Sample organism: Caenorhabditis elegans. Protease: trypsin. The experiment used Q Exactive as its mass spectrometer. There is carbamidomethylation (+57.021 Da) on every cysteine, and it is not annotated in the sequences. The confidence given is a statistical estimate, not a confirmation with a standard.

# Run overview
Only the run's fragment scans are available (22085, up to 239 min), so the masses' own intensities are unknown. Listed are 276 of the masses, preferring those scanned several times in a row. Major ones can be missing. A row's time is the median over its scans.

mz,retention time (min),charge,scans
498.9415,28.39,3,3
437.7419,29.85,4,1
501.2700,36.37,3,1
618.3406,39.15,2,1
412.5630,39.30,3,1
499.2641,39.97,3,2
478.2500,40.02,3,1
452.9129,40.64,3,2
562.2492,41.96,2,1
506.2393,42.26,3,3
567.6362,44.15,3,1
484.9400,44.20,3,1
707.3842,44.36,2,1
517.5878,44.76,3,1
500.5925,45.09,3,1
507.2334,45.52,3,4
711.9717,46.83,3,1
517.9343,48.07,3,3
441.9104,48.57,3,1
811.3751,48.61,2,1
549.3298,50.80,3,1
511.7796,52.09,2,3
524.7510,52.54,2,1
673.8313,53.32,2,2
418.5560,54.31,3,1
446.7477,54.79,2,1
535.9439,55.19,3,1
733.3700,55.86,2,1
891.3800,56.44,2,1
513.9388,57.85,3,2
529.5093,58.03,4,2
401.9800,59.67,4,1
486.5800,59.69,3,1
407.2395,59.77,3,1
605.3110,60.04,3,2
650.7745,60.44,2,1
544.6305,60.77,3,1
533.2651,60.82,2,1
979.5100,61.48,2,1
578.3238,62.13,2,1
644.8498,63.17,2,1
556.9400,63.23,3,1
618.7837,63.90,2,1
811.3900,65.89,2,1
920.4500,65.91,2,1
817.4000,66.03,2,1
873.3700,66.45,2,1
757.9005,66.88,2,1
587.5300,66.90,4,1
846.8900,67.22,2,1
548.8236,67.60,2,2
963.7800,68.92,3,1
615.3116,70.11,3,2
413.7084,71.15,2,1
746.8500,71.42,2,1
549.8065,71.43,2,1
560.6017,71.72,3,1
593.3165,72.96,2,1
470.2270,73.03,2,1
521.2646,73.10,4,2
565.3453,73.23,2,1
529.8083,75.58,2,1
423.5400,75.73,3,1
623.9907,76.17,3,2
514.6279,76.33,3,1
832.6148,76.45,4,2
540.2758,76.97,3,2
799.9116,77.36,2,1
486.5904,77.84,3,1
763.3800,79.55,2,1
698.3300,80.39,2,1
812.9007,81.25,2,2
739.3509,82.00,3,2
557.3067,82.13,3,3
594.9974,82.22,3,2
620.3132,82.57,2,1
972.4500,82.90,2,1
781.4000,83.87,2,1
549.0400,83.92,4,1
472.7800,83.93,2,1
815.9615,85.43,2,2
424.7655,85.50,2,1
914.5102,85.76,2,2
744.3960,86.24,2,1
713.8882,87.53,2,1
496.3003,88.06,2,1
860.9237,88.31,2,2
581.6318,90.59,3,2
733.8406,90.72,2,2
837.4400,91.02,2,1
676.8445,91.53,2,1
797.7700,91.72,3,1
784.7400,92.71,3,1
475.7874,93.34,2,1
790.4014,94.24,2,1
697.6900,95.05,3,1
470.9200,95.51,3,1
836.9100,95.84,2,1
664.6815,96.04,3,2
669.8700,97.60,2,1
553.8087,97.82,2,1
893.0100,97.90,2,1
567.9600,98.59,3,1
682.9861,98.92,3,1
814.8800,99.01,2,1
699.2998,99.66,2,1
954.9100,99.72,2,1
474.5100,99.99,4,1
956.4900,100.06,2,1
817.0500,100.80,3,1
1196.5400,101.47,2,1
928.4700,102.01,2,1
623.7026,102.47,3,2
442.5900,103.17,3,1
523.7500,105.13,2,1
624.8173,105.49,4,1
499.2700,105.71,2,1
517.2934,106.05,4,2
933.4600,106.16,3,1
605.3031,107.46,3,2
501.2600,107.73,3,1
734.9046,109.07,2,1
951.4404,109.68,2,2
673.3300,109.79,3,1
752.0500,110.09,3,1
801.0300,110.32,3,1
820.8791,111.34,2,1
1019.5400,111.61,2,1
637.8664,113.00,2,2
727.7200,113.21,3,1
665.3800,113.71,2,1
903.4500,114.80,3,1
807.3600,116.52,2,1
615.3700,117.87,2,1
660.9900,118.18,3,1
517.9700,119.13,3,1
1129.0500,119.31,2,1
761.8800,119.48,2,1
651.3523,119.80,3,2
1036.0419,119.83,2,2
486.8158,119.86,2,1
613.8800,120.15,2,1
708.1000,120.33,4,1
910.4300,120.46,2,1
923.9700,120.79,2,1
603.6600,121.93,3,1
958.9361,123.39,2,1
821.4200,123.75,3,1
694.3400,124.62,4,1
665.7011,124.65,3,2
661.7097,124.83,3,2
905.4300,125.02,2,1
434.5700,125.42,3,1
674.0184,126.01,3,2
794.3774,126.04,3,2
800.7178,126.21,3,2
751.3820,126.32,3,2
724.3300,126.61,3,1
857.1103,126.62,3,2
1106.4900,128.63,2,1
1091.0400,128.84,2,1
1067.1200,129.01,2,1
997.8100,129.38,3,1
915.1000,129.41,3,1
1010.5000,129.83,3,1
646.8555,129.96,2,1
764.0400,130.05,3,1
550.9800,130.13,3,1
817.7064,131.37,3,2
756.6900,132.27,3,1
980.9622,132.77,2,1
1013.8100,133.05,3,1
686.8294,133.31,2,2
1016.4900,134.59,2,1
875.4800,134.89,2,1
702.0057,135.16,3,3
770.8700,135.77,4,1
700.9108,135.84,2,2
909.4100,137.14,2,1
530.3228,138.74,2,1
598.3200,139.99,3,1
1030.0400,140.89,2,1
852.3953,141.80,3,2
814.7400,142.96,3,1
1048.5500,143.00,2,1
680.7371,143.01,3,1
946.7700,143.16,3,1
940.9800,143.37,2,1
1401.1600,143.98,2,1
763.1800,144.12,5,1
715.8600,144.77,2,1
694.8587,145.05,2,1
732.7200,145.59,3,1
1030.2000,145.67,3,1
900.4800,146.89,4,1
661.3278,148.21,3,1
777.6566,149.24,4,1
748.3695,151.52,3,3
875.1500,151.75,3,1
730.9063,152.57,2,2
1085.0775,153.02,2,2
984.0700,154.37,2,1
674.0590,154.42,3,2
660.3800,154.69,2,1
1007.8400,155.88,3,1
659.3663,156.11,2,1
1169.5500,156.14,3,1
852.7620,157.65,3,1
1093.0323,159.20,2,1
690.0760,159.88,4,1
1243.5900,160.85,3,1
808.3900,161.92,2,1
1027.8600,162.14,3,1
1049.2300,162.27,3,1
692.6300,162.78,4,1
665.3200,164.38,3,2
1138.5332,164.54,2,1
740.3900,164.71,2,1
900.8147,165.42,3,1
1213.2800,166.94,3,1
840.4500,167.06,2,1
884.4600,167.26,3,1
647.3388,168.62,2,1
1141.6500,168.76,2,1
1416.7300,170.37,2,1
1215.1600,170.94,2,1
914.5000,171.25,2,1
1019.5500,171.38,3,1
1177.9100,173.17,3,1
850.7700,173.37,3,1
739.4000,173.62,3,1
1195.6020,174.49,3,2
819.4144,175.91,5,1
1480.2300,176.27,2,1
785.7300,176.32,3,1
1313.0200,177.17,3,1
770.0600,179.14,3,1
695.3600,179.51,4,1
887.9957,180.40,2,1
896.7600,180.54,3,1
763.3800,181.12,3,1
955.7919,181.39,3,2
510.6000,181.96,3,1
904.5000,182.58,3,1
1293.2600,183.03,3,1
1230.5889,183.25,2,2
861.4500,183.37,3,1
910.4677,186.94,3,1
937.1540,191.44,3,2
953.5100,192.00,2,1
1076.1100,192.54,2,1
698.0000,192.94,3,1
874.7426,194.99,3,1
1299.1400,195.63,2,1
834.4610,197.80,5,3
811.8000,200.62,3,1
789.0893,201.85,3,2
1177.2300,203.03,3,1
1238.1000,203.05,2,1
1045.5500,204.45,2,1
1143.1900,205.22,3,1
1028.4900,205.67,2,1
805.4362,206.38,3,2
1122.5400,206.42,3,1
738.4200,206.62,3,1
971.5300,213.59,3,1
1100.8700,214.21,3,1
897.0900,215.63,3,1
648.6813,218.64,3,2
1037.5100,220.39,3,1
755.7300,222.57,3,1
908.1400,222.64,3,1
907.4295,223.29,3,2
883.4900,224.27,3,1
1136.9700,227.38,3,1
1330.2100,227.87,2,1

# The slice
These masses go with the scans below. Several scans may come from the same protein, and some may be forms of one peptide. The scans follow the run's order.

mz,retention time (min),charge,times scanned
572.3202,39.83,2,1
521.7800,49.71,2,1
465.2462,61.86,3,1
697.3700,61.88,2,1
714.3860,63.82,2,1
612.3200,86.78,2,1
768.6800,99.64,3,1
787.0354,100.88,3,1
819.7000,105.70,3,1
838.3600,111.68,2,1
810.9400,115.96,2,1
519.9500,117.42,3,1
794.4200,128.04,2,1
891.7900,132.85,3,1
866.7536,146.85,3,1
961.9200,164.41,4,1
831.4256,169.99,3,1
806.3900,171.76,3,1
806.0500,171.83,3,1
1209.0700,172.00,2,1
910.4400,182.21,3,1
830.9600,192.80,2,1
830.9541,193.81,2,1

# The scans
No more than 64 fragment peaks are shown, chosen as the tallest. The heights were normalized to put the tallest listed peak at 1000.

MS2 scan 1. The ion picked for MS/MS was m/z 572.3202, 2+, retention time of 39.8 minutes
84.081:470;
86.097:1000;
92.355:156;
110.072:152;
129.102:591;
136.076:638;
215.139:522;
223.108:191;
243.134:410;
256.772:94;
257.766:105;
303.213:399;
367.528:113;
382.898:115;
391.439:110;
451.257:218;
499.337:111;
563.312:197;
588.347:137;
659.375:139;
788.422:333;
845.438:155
Fragment assignments: 303.213 [y2]; 588.347 [y5]; 659.375 [y6]; 788.422 [y7]; 451.257 [y8^2]; 243.134 [b2]; 215.139 [a2]; 563.312 [precursor-H2O^2]; 84.081 [immonium K-NH3]; 86.097 [immonium L/I]
Peptide: EIIEAAVDKR
Chance of being right: 0.99
Could also be: none

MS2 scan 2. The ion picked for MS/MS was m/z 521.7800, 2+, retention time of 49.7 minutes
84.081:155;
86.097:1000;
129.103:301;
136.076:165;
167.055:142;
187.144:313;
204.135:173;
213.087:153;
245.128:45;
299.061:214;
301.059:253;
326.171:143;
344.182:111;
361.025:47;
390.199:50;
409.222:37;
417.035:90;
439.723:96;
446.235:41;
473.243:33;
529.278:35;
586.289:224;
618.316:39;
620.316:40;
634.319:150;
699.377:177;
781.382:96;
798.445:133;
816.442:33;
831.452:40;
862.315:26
Fragment assignments: 204.135 [y2]; 529.278 [y5]; 586.289 [y6]; 699.377 [y7]; 344.182 [b3]; 129.103 [y1-H2O]; 213.087 [b2-H2O]; 326.171 [b3-H2O]; 439.723 [b9-H2O^2]; 409.222 [IGTH internal]; 84.081 [immonium K-NH3]; 86.097 [immonium L/I]
Peptide: (ac)-TSLIGTHSGK
Chance of being right: 0.90
Could also be: none

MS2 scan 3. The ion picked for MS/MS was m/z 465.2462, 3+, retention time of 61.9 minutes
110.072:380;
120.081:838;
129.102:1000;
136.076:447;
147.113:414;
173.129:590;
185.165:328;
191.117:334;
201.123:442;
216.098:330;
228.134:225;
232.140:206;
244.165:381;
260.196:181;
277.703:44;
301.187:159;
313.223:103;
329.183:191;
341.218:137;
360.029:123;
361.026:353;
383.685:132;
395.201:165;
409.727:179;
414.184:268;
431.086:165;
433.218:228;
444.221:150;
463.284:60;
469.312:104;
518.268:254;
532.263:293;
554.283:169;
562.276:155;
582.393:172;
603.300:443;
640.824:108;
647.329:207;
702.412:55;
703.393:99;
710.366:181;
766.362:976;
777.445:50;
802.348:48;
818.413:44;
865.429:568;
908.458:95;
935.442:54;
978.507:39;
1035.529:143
Fragment assignments: 232.140 [y2]; 395.201 [y3]; 532.263 [y4]; 603.300 [y5]; 766.362 [y6]; 383.685 [y6^2]; 865.429 [y7]; 433.218 [y7^2]; 978.507 [y8]; 1035.529 [y9]; 518.268 [y9^2]; 640.824 [y12^2]; 201.123 [b2]; 173.129 [a2]; 216.098 [SAG internal]; 329.183 [SAGL internal]; 341.218 [AGLV internal]; 110.072 [immonium H]; 136.076 [immonium Y]
Peptide: LSSAGLVYAHYGR
Chance of being right: 0.99
Could also be: none

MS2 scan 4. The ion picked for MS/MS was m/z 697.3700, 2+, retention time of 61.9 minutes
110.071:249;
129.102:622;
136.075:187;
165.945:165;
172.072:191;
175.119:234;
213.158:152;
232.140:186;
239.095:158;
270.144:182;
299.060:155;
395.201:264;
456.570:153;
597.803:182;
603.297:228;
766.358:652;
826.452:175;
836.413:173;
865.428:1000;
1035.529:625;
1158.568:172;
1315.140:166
Same neutral mass as scan 3, in a different charge state and at about the same time. The peaks in common include that scan's y2, y3, y5, y6, y7 and y9.
Fragment assignments: 175.119 [y1]; 232.140 [y2]; 395.201 [y3]; 603.297 [y5]; 766.358 [y6]; 865.428 [y7]; 1035.529 [y9]; 270.144 [b3-H2O]; 213.158 [LV internal]; 110.071 [immonium H]; 136.075 [immonium Y]
Peptide: LSSAGLVYAHYGR
Chance of being right: 0.90
Could also be: none

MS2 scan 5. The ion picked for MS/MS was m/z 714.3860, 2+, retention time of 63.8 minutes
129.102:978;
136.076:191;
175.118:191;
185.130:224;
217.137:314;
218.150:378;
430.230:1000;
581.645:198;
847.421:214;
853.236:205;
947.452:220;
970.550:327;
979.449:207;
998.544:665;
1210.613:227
Fragment assignments: 218.150 [y2]; 430.230 [y4]; 998.544 [b9]; 1210.613 [b11]; 129.102 [y1-H2O]; 970.550 [a9]
Peptide: IRDCAVIGIPDAK
Chance of being right: 0.60
Could also be: something unlisted - 0.40

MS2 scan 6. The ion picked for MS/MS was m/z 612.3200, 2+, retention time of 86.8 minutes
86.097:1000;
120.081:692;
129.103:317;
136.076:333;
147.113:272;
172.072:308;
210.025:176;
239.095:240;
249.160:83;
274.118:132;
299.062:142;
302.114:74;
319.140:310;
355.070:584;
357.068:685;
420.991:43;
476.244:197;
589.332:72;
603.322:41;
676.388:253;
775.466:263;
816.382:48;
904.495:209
Fragment assignments: 147.113 [y1]; 676.388 [y6]; 904.495 [y8]; 172.072 [b2]; 319.140 [b3]; 129.103 [y1-H2O]; 302.114 [b3-NH3]; 86.097 [immonium L/I]; 120.081 [immonium F]
Peptide: NGFEVSTELVK picked at isotope +1
Chance of being right: 0.99
Could also be: none

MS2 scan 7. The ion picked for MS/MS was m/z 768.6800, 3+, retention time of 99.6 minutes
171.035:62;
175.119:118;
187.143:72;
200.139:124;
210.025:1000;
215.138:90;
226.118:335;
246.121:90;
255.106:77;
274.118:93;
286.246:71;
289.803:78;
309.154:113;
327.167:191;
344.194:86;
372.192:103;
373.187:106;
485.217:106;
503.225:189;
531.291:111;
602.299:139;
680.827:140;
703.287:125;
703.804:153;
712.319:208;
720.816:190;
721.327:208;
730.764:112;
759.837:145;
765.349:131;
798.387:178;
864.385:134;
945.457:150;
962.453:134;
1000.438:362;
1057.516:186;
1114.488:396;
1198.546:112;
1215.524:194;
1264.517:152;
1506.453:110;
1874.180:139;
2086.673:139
Fragment assignments: 798.387 [y7]; 1000.438 [y9]; 1114.488 [y10]; 1215.524 [y11]; 720.816 [y13^2]; 372.192 [b5]; 503.225 [b6]; 602.299 [b7]; 864.385 [b9]; 712.319 [y13-NH3^2]; 485.217 [b6-H2O]; 344.194 [a5]; 309.154 [PQT-H2O internal]; 327.167 [PQT internal]; 373.187 [FPQ internal]
Peptide: VGGSAMVDFPQTNSDACTYGVK
Chance of being right: 0.90
Could also be: none

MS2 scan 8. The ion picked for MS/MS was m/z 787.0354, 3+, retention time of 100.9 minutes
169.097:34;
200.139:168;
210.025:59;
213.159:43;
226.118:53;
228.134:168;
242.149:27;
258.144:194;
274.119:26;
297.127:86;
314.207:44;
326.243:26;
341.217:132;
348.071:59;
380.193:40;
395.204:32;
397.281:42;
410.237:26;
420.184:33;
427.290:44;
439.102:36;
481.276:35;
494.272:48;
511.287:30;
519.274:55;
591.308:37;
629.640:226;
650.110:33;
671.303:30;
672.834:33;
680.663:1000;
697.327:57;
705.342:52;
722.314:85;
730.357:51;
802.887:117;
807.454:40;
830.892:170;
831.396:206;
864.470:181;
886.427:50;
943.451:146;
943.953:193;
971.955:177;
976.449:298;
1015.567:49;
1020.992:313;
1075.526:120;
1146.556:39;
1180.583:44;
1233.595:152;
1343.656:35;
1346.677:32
Fragment assignments: nothing assigned
Peptide: unassigned

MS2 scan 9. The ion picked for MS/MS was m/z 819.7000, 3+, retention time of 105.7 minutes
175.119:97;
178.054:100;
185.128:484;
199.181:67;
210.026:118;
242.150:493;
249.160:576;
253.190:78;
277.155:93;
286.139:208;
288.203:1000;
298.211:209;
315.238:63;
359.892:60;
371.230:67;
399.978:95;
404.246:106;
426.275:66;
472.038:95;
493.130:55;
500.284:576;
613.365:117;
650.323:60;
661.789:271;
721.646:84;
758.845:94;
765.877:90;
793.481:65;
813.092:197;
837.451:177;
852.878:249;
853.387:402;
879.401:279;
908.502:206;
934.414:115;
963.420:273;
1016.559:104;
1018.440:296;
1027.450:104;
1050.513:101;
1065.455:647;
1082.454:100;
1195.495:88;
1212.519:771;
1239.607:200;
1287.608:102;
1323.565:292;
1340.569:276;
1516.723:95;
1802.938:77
Fragment assignments: 175.119 [y1]; 288.203 [y2]; 500.284 [y4]; 613.365 [y5]; 837.451 [y7]; 908.502 [y8]; 758.845 [y13^2]; 852.878 [y15^2]; 934.414 [y16^2]; 277.155 [b2]; 1018.440 [y18-NH3^2]; 1082.454 [y19-NH3^2]; 249.160 [a2]; 853.387 [y15^2+i]
Peptide: YIQQGYGMTECSMASHLPDLR
Chance of being right: 0.99
Could also be: none

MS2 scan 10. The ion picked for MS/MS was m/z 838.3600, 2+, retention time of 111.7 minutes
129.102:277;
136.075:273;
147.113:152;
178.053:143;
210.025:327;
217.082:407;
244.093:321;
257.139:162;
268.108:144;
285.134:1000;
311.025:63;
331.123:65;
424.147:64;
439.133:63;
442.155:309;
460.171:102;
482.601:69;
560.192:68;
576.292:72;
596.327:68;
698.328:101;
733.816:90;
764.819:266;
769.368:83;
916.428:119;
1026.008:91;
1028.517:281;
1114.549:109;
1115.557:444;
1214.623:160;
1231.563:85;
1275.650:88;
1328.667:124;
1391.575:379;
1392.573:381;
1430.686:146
Fragment assignments: 147.113 [y1]; 698.328 [y5]; 769.368 [y6]; 916.428 [y7]; 1231.563 [y10]; 1391.575 [y11]; 764.819 [y12^2]; 285.134 [b2]; 560.192 [b4]; 129.102 [y1-H2O]; 257.139 [a2]; 1392.573 [y11+i]
Peptide: FHCDEAFACFMLK
Chance of being right: 0.99
Could also be: none

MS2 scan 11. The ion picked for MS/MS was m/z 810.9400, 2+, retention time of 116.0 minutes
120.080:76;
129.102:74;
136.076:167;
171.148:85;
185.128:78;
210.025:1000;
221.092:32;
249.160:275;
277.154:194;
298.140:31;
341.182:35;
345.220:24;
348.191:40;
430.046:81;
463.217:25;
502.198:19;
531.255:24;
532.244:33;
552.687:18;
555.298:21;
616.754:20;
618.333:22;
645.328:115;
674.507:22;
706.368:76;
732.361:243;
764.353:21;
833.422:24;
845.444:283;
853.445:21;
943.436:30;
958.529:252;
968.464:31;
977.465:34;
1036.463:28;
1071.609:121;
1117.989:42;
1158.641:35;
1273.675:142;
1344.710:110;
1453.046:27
Fragment assignments: 345.220 [y3]; 645.328 [y6]; 732.361 [y7]; 845.444 [y8]; 958.529 [y9]; 1071.609 [y10]; 1158.641 [y11]; 277.154 [b2]; 348.191 [b3]; 531.255 [b5-H2O]; 249.160 [a2]; 136.076 [immonium Y]
Peptide: LYANSILLSGNEIGR picked at isotope +1
Chance of being right: 0.90
Could also be: none

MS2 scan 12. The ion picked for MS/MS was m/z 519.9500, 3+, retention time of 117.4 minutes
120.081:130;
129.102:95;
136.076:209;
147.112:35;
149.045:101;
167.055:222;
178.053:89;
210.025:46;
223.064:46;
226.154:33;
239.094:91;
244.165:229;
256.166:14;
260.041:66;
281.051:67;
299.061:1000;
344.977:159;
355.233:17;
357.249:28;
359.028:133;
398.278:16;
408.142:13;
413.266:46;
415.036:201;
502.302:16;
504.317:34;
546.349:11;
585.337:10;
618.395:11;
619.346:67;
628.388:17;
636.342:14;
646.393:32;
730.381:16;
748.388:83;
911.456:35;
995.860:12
Fragment assignments: 147.112 [y1]; 244.165 [y2]; 357.249 [y3]; 504.317 [y4]; 619.346 [y5]; 748.388 [y6]; 911.456 [y7]; 398.278 [b4]; 646.393 [b6]; 129.102 [y1-H2O]; 226.154 [y2-H2O]; 730.381 [y6-H2O]; 628.388 [b6-H2O]; 618.395 [a6]; 408.142 [YED internal]; 120.081 [immonium F]; 136.076 [immonium Y]
Peptide: AKVVFTYEDFLPK picked at isotope +1
Chance of being right: 0.99
Could also be: none

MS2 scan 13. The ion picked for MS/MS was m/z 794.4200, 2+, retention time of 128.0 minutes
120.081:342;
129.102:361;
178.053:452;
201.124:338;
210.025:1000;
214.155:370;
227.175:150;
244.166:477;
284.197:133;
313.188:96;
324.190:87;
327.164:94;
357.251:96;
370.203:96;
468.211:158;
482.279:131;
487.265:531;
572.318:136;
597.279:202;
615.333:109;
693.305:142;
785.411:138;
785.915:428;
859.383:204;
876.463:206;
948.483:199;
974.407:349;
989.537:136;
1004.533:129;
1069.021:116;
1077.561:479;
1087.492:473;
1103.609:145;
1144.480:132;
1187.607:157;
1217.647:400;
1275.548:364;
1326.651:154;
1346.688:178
Fragment assignments: 244.166 [y2]; 357.251 [y3]; 615.333 [y5]; 1004.533 [y8]; 1103.609 [y9]; 1217.647 [y11]; 1346.688 [y12]; 129.102 [y1-H2O]; 468.211 [b5-NH3]; 1326.651 [b12-H2O]; 214.155 [a2]; 785.411 [precursor-H2O^2]; 120.081 [immonium F]
Peptide: QLEGGVEFIEEIPK
Chance of being right: 0.99
Could also be: none

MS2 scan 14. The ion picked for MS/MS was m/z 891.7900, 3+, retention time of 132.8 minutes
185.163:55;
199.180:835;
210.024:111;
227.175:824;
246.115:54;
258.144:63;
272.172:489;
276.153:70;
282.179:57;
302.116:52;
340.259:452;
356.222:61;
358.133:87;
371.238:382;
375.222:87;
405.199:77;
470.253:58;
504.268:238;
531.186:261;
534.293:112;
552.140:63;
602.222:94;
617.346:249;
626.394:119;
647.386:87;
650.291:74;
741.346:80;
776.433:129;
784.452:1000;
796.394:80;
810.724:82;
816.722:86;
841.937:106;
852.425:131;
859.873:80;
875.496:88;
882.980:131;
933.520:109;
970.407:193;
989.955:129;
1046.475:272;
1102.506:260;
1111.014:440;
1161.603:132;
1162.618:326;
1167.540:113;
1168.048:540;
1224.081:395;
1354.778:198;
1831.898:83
Fragment assignments: 276.153 [y2]; 375.222 [y3]; 504.268 [y4]; 617.346 [y5]; 852.425 [y13^2]; 1046.475 [y17^2]; 1111.014 [y18^2]; 1167.540 [y19^2]; 1224.081 [y20^2]; 227.175 [b2]; 340.259 [b3]; 258.144 [y2-H2O]; 1102.506 [y18-NH3^2]; 199.180 [a2]; 358.133 [ENGG internal]
Peptide: IILIENGGCPWKEHFFDIEVEK
Chance of being right: 0.90
Could also be: none

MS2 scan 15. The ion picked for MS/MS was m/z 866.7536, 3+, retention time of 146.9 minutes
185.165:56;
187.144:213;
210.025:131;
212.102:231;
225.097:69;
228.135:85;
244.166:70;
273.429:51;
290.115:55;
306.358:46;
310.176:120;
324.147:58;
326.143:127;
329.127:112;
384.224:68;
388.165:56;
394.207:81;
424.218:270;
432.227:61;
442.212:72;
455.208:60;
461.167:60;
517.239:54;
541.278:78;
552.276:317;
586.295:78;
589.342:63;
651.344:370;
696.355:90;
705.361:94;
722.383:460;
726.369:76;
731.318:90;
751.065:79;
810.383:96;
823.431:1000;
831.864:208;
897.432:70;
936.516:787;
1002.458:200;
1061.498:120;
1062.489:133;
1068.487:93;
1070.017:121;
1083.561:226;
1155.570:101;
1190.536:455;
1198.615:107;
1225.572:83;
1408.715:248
Fragment assignments: 310.176 [y2]; 424.218 [y3]; 552.276 [y4]; 651.344 [y5]; 722.383 [y6]; 823.431 [y7]; 936.516 [y8]; 1408.715 [y12]; 1070.017 [y18^2]; 290.115 [b3]; 1061.498 [b10]; 1190.536 [b11]; 831.864 [b15^2]; 705.361 [y6-NH3]; 696.355 [y12-NH3^2]; 329.127 [b4-H2O]; 442.212 [b5-H2O]; 541.278 [b6-H2O]; 212.102 [PN internal]; 225.097 [SH internal]; 228.135 [VQ internal]; 326.143 [PNN internal]; 455.208 [VMSH internal]; 586.295 [PNNFL internal]
Peptide: GMTGIVMSHFEPNNFLTAVQNYK
Chance of being right: 0.99
Could also be: none

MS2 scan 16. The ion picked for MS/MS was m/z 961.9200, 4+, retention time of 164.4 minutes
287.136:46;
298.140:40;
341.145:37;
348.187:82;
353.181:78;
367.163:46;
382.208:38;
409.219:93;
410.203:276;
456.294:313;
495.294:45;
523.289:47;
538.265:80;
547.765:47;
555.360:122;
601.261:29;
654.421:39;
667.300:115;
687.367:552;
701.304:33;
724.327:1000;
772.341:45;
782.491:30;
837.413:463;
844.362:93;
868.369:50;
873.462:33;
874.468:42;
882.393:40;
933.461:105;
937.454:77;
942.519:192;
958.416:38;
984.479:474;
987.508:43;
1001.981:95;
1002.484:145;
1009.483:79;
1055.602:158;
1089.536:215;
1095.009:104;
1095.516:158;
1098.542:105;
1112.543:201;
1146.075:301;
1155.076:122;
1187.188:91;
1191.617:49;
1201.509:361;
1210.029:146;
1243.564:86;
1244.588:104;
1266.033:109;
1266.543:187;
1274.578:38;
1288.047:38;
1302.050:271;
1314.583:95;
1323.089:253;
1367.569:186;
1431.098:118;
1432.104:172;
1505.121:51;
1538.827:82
Fragment assignments: 409.219 [y3]; 538.265 [y4]; 667.300 [y5]; 724.327 [y6]; 837.413 [y7]; 984.479 [y8]; 1112.543 [y9]; 1243.564 [y10]; 937.454 [y15^2]; 1001.981 [y16^2]; 1095.009 [y18^2]; 287.136 [b3]; 772.341 [b7]; 958.416 [b8]; 1201.509 [b10]; 601.261 [b10^2]; 1266.033 [b21^2]; 844.362 [b21^3]; 1431.098 [b24^2]; 410.203 [y7-H2O^2]; 1095.516 [y9-NH3]; 547.765 [y9-H2O^2]; 341.145 [NEP internal]; 1002.484 [y16^2+i]; 1266.543 [b21^2+i]
Peptide: TGQFNSHWNEPENDADERFQQAMQFIGEEFSR
Chance of being right: 0.99
Could also be: none

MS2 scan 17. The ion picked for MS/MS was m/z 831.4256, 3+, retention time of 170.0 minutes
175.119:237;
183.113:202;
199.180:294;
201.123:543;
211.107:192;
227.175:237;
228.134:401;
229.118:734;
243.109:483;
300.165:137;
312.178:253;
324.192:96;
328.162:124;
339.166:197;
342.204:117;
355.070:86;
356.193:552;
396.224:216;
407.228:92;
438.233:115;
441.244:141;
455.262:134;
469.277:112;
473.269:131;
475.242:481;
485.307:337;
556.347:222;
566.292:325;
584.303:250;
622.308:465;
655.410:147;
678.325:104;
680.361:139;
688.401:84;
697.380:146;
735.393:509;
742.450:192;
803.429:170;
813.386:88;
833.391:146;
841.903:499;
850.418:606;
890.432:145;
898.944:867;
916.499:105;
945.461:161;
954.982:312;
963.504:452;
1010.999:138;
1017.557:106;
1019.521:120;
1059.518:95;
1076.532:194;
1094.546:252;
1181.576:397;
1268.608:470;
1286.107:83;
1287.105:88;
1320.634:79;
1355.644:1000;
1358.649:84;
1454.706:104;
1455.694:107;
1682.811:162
Fragment assignments: 175.119 [y1]; 312.178 [y2]; 475.242 [y3]; 622.308 [y4]; 735.393 [y5]; 850.418 [y6]; 963.504 [y7]; 1094.546 [y8]; 1181.576 [y9]; 1268.608 [y10]; 1355.644 [y11]; 678.325 [y11^2]; 1454.706 [y12]; 813.386 [y14^2]; 1682.811 [y15]; 841.903 [y15^2]; 954.982 [y17^2]; 229.118 [b2]; 342.204 [b3]; 584.303 [b5]; 697.380 [b6]; 833.391 [y6-NH3]; 1076.532 [y8-H2O]; 211.107 [b2-H2O]; 324.192 [b3-H2O]; 438.233 [b4-H2O]; 566.292 [b5-H2O]; 680.361 [b6-NH3]; 201.123 [a2]; 199.180 [IL-CO internal]; 227.175 [IL internal]; 228.134 [IN internal]; 243.109 [NQ internal]; 328.162 [GGNV internal]; 356.193 [INQ internal]; 455.262 [VINQ internal]; 469.277 [INQI internal]
Peptide: EVINQILGGNVSSSMIDLFYHR
Chance of being right: 0.99
Could also be: none

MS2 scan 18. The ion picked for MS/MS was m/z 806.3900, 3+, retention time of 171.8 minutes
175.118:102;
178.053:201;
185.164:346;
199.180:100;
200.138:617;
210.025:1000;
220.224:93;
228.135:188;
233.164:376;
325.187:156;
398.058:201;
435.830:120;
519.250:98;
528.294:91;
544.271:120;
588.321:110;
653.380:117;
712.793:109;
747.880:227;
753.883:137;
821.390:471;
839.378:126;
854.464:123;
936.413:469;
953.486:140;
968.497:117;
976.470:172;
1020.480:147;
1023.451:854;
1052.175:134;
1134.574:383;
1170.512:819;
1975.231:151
Fragment assignments: 175.118 [y1]; 821.390 [y7]; 936.413 [y8]; 1023.451 [y9]; 1170.512 [y10]; 228.135 [b2]; 1020.480 [b9]; 839.378 [b8-H2O]; 200.138 [a2]
Peptide: NIADDNITYILFSDSTNASWR picked at isotope +1
Chance of being right: 0.90
Could also be: none

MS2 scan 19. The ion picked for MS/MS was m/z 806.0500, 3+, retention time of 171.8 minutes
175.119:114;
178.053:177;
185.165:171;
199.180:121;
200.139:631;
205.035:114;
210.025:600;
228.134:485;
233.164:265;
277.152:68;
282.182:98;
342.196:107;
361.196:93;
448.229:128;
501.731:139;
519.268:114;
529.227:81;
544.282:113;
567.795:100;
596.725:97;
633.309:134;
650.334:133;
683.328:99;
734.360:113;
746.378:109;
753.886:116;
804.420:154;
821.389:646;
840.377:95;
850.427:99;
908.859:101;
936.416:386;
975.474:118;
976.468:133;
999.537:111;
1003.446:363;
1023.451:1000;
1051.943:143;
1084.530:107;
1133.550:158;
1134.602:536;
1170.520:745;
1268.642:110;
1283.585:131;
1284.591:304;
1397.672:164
Fragment assignments: 175.119 [y1]; 361.196 [y2]; 448.229 [y3]; 519.268 [y4]; 633.309 [y5]; 734.360 [y6]; 821.389 [y7]; 936.416 [y8]; 1023.451 [y9]; 1170.520 [y10]; 1283.585 [y11]; 228.134 [b2]; 529.227 [b5]; 1133.550 [b10]; 840.377 [b8-NH3]; 1003.446 [b9-NH3]; 200.139 [a2]; 277.152 [YI internal]
Peptide: NIADDNITYILFSDSTNASWR
Chance of being right: 0.99
Could also be: none

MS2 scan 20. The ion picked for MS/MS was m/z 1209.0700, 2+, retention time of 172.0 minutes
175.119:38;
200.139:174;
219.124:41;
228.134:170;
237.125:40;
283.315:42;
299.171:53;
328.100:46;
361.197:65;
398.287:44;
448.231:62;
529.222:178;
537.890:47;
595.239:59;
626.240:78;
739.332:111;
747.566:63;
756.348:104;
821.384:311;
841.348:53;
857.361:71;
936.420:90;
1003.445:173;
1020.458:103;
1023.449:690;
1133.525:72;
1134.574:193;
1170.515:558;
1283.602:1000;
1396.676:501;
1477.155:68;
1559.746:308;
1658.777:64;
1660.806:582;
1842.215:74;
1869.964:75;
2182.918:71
Fragment assignments: 175.119 [y1]; 361.197 [y2]; 448.231 [y3]; 821.384 [y7]; 936.420 [y8]; 1023.449 [y9]; 1170.515 [y10]; 1283.602 [y11]; 1396.676 [y12]; 1559.746 [y13]; 1660.806 [y14]; 228.134 [b2]; 299.171 [b3]; 529.222 [b5]; 756.348 [b7]; 1020.458 [b9]; 1133.525 [b10]; 626.240 [b6-NH3]; 739.332 [b7-NH3]; 1003.445 [b9-NH3]; 200.139 [a2]
Peptide: NIADDNITYILFSDSTNASWR picked at isotope +1
Chance of being right: 0.98
Could also be: none

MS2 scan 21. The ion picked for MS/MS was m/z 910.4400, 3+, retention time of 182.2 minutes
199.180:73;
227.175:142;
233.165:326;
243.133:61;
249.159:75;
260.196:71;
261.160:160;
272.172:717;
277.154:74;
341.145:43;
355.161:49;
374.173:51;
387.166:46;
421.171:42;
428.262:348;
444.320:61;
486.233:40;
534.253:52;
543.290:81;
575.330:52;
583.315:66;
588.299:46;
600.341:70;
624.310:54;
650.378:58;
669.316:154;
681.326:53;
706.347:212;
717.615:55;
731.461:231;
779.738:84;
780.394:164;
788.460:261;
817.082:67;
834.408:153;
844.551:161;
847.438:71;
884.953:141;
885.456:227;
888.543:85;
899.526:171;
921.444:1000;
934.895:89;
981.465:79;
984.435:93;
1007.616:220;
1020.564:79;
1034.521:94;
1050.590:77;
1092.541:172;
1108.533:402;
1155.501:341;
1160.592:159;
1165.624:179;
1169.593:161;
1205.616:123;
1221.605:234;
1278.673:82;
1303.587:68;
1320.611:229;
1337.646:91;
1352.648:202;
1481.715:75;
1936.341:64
Fragment assignments: 272.172 [y2]; 428.262 [y4]; 543.290 [y5]; 706.347 [y6]; 834.408 [y7]; 921.444 [y8]; 1034.521 [y9]; 1320.611 [y12]; 277.154 [b2]; 534.253 [b4]; 681.326 [b5]; 780.394 [b6]; 1303.587 [y12-NH3]; 1092.541 [b9-NH3]; 249.159 [a2]; 421.171 [YEQ internal]
Peptide: LYEQFVESIDAIDNGISQYDGVPR picked at isotope +1
Chance of being right: 0.95
Could also be: none

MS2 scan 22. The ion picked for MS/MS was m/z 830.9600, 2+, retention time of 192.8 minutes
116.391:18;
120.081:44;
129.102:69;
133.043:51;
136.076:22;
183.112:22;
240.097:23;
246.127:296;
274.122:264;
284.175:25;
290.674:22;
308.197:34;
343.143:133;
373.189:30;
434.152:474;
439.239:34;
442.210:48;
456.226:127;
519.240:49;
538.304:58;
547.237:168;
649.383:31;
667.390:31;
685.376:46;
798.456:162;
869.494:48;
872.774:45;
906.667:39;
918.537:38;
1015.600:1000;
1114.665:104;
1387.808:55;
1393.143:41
Fragment assignments: 918.537 [y8]; 1015.600 [y9]; 1114.665 [y10]; 274.122 [b2]; 434.152 [b3]; 547.237 [b4]; 129.102 [y1-H2O]; 133.043 [a1]; 246.127 [a2]; 519.240 [a4]; 308.197 [PPI internal]; 373.189 [CLV internal]; 439.239 [PPIM internal]; 538.304 [PPIMV internal]; 685.376 [PPIMVF internal]; 120.081 [immonium F]
Peptide: CLCLVPPIMVFLAK
Chance of being right: 0.90
Could also be: none

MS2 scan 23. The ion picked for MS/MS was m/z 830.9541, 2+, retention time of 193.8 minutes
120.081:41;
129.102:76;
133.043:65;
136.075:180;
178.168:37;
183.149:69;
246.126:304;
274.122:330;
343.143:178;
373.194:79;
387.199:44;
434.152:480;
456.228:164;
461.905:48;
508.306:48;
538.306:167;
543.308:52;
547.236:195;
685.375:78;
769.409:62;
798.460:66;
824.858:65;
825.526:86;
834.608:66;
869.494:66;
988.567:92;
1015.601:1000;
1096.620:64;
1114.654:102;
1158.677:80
Same precursor as scan 22. Shared peaks include scan 22's b2, b3, b4 and y9.
Fragment assignments: 1015.601 [y9]; 508.306 [y9^2]; 274.122 [b2]; 434.152 [b3]; 547.236 [b4]; 129.102 [y1-H2O]; 133.043 [a1]; 246.126 [a2]; 538.306 [PPIMV internal]; 685.375 [PPIMVF internal]; 120.081 [immonium F]
Peptide: CLCLVPPIMVFLAK
Chance of being right: 0.90
Could also be: none

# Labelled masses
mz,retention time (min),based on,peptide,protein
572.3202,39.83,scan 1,EIIEAAVDKR,C27H6.8
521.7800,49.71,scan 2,(ac)-TSLIGTHSGK,C27H6.8
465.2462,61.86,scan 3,LSSAGLVYAHYGR,C27H6.8
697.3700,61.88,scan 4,LSSAGLVYAHYGR,C27H6.8
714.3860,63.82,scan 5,IRDCAVIGIPDAK (uncertain),"acs-14, if the peptide is right"
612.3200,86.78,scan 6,NGFEVSTELVK picked at isotope +1,mpst-1
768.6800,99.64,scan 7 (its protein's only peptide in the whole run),VGGSAMVDFPQTNSDACTYGVK,heh-1 (rests on one peptide)
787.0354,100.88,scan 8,unknown,-
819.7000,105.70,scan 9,YIQQGYGMTECSMASHLPDLR,acs-14
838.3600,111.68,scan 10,FHCDEAFACFMLK,C27H6.8
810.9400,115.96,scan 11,LYANSILLSGNEIGR picked at isotope +1,F-ATPase gamma subunit (Q95XJ0)
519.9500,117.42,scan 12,AKVVFTYEDFLPK picked at isotope +1,acs-14
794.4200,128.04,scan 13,QLEGGVEFIEEIPK,acs-14
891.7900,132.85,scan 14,IILIENGGCPWKEHFFDIEVEK,C27H6.8
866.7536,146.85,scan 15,GMTGIVMSHFEPNNFLTAVQNYK,acs-14
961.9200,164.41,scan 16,TGQFNSHWNEPENDADERFQQAMQFIGEEFSR,C27H6.8
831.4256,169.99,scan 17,EVINQILGGNVSSSMIDLFYHR,C27H6.8
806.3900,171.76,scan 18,NIADDNITYILFSDSTNASWR picked at isotope +1,C27H6.8
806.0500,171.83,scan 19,NIADDNITYILFSDSTNASWR,C27H6.8
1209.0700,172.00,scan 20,NIADDNITYILFSDSTNASWR picked at isotope +1,C27H6.8
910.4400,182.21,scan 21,LYEQFVESIDAIDNGISQYDGVPR picked at isotope +1,C27H6.8
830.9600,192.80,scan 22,CLCLVPPIMVFLAK,acs-14
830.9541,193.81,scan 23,CLCLVPPIMVFLAK,acs-14

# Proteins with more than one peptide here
- Scans 1, 2, 3, 4, 10, 14, 16, 17, 18, 19, 20 and 21: 9 peptides of MYG1 protein C27H6.8 (C27H6.8, O17606). These scans cover residues 2-24, 86-144, 155-186, 200-209 and 218-260 of its 340 residues.
- Scans 9, 12, 13, 15, 22 and 23: 5 peptides of 4-coumarate--CoA ligase (acs-14, Q19339). These scans cover residues 119-131, 260-282, 285-298, 337-357 and 512-525 of its 544 residues. Scan 5 may belong here too.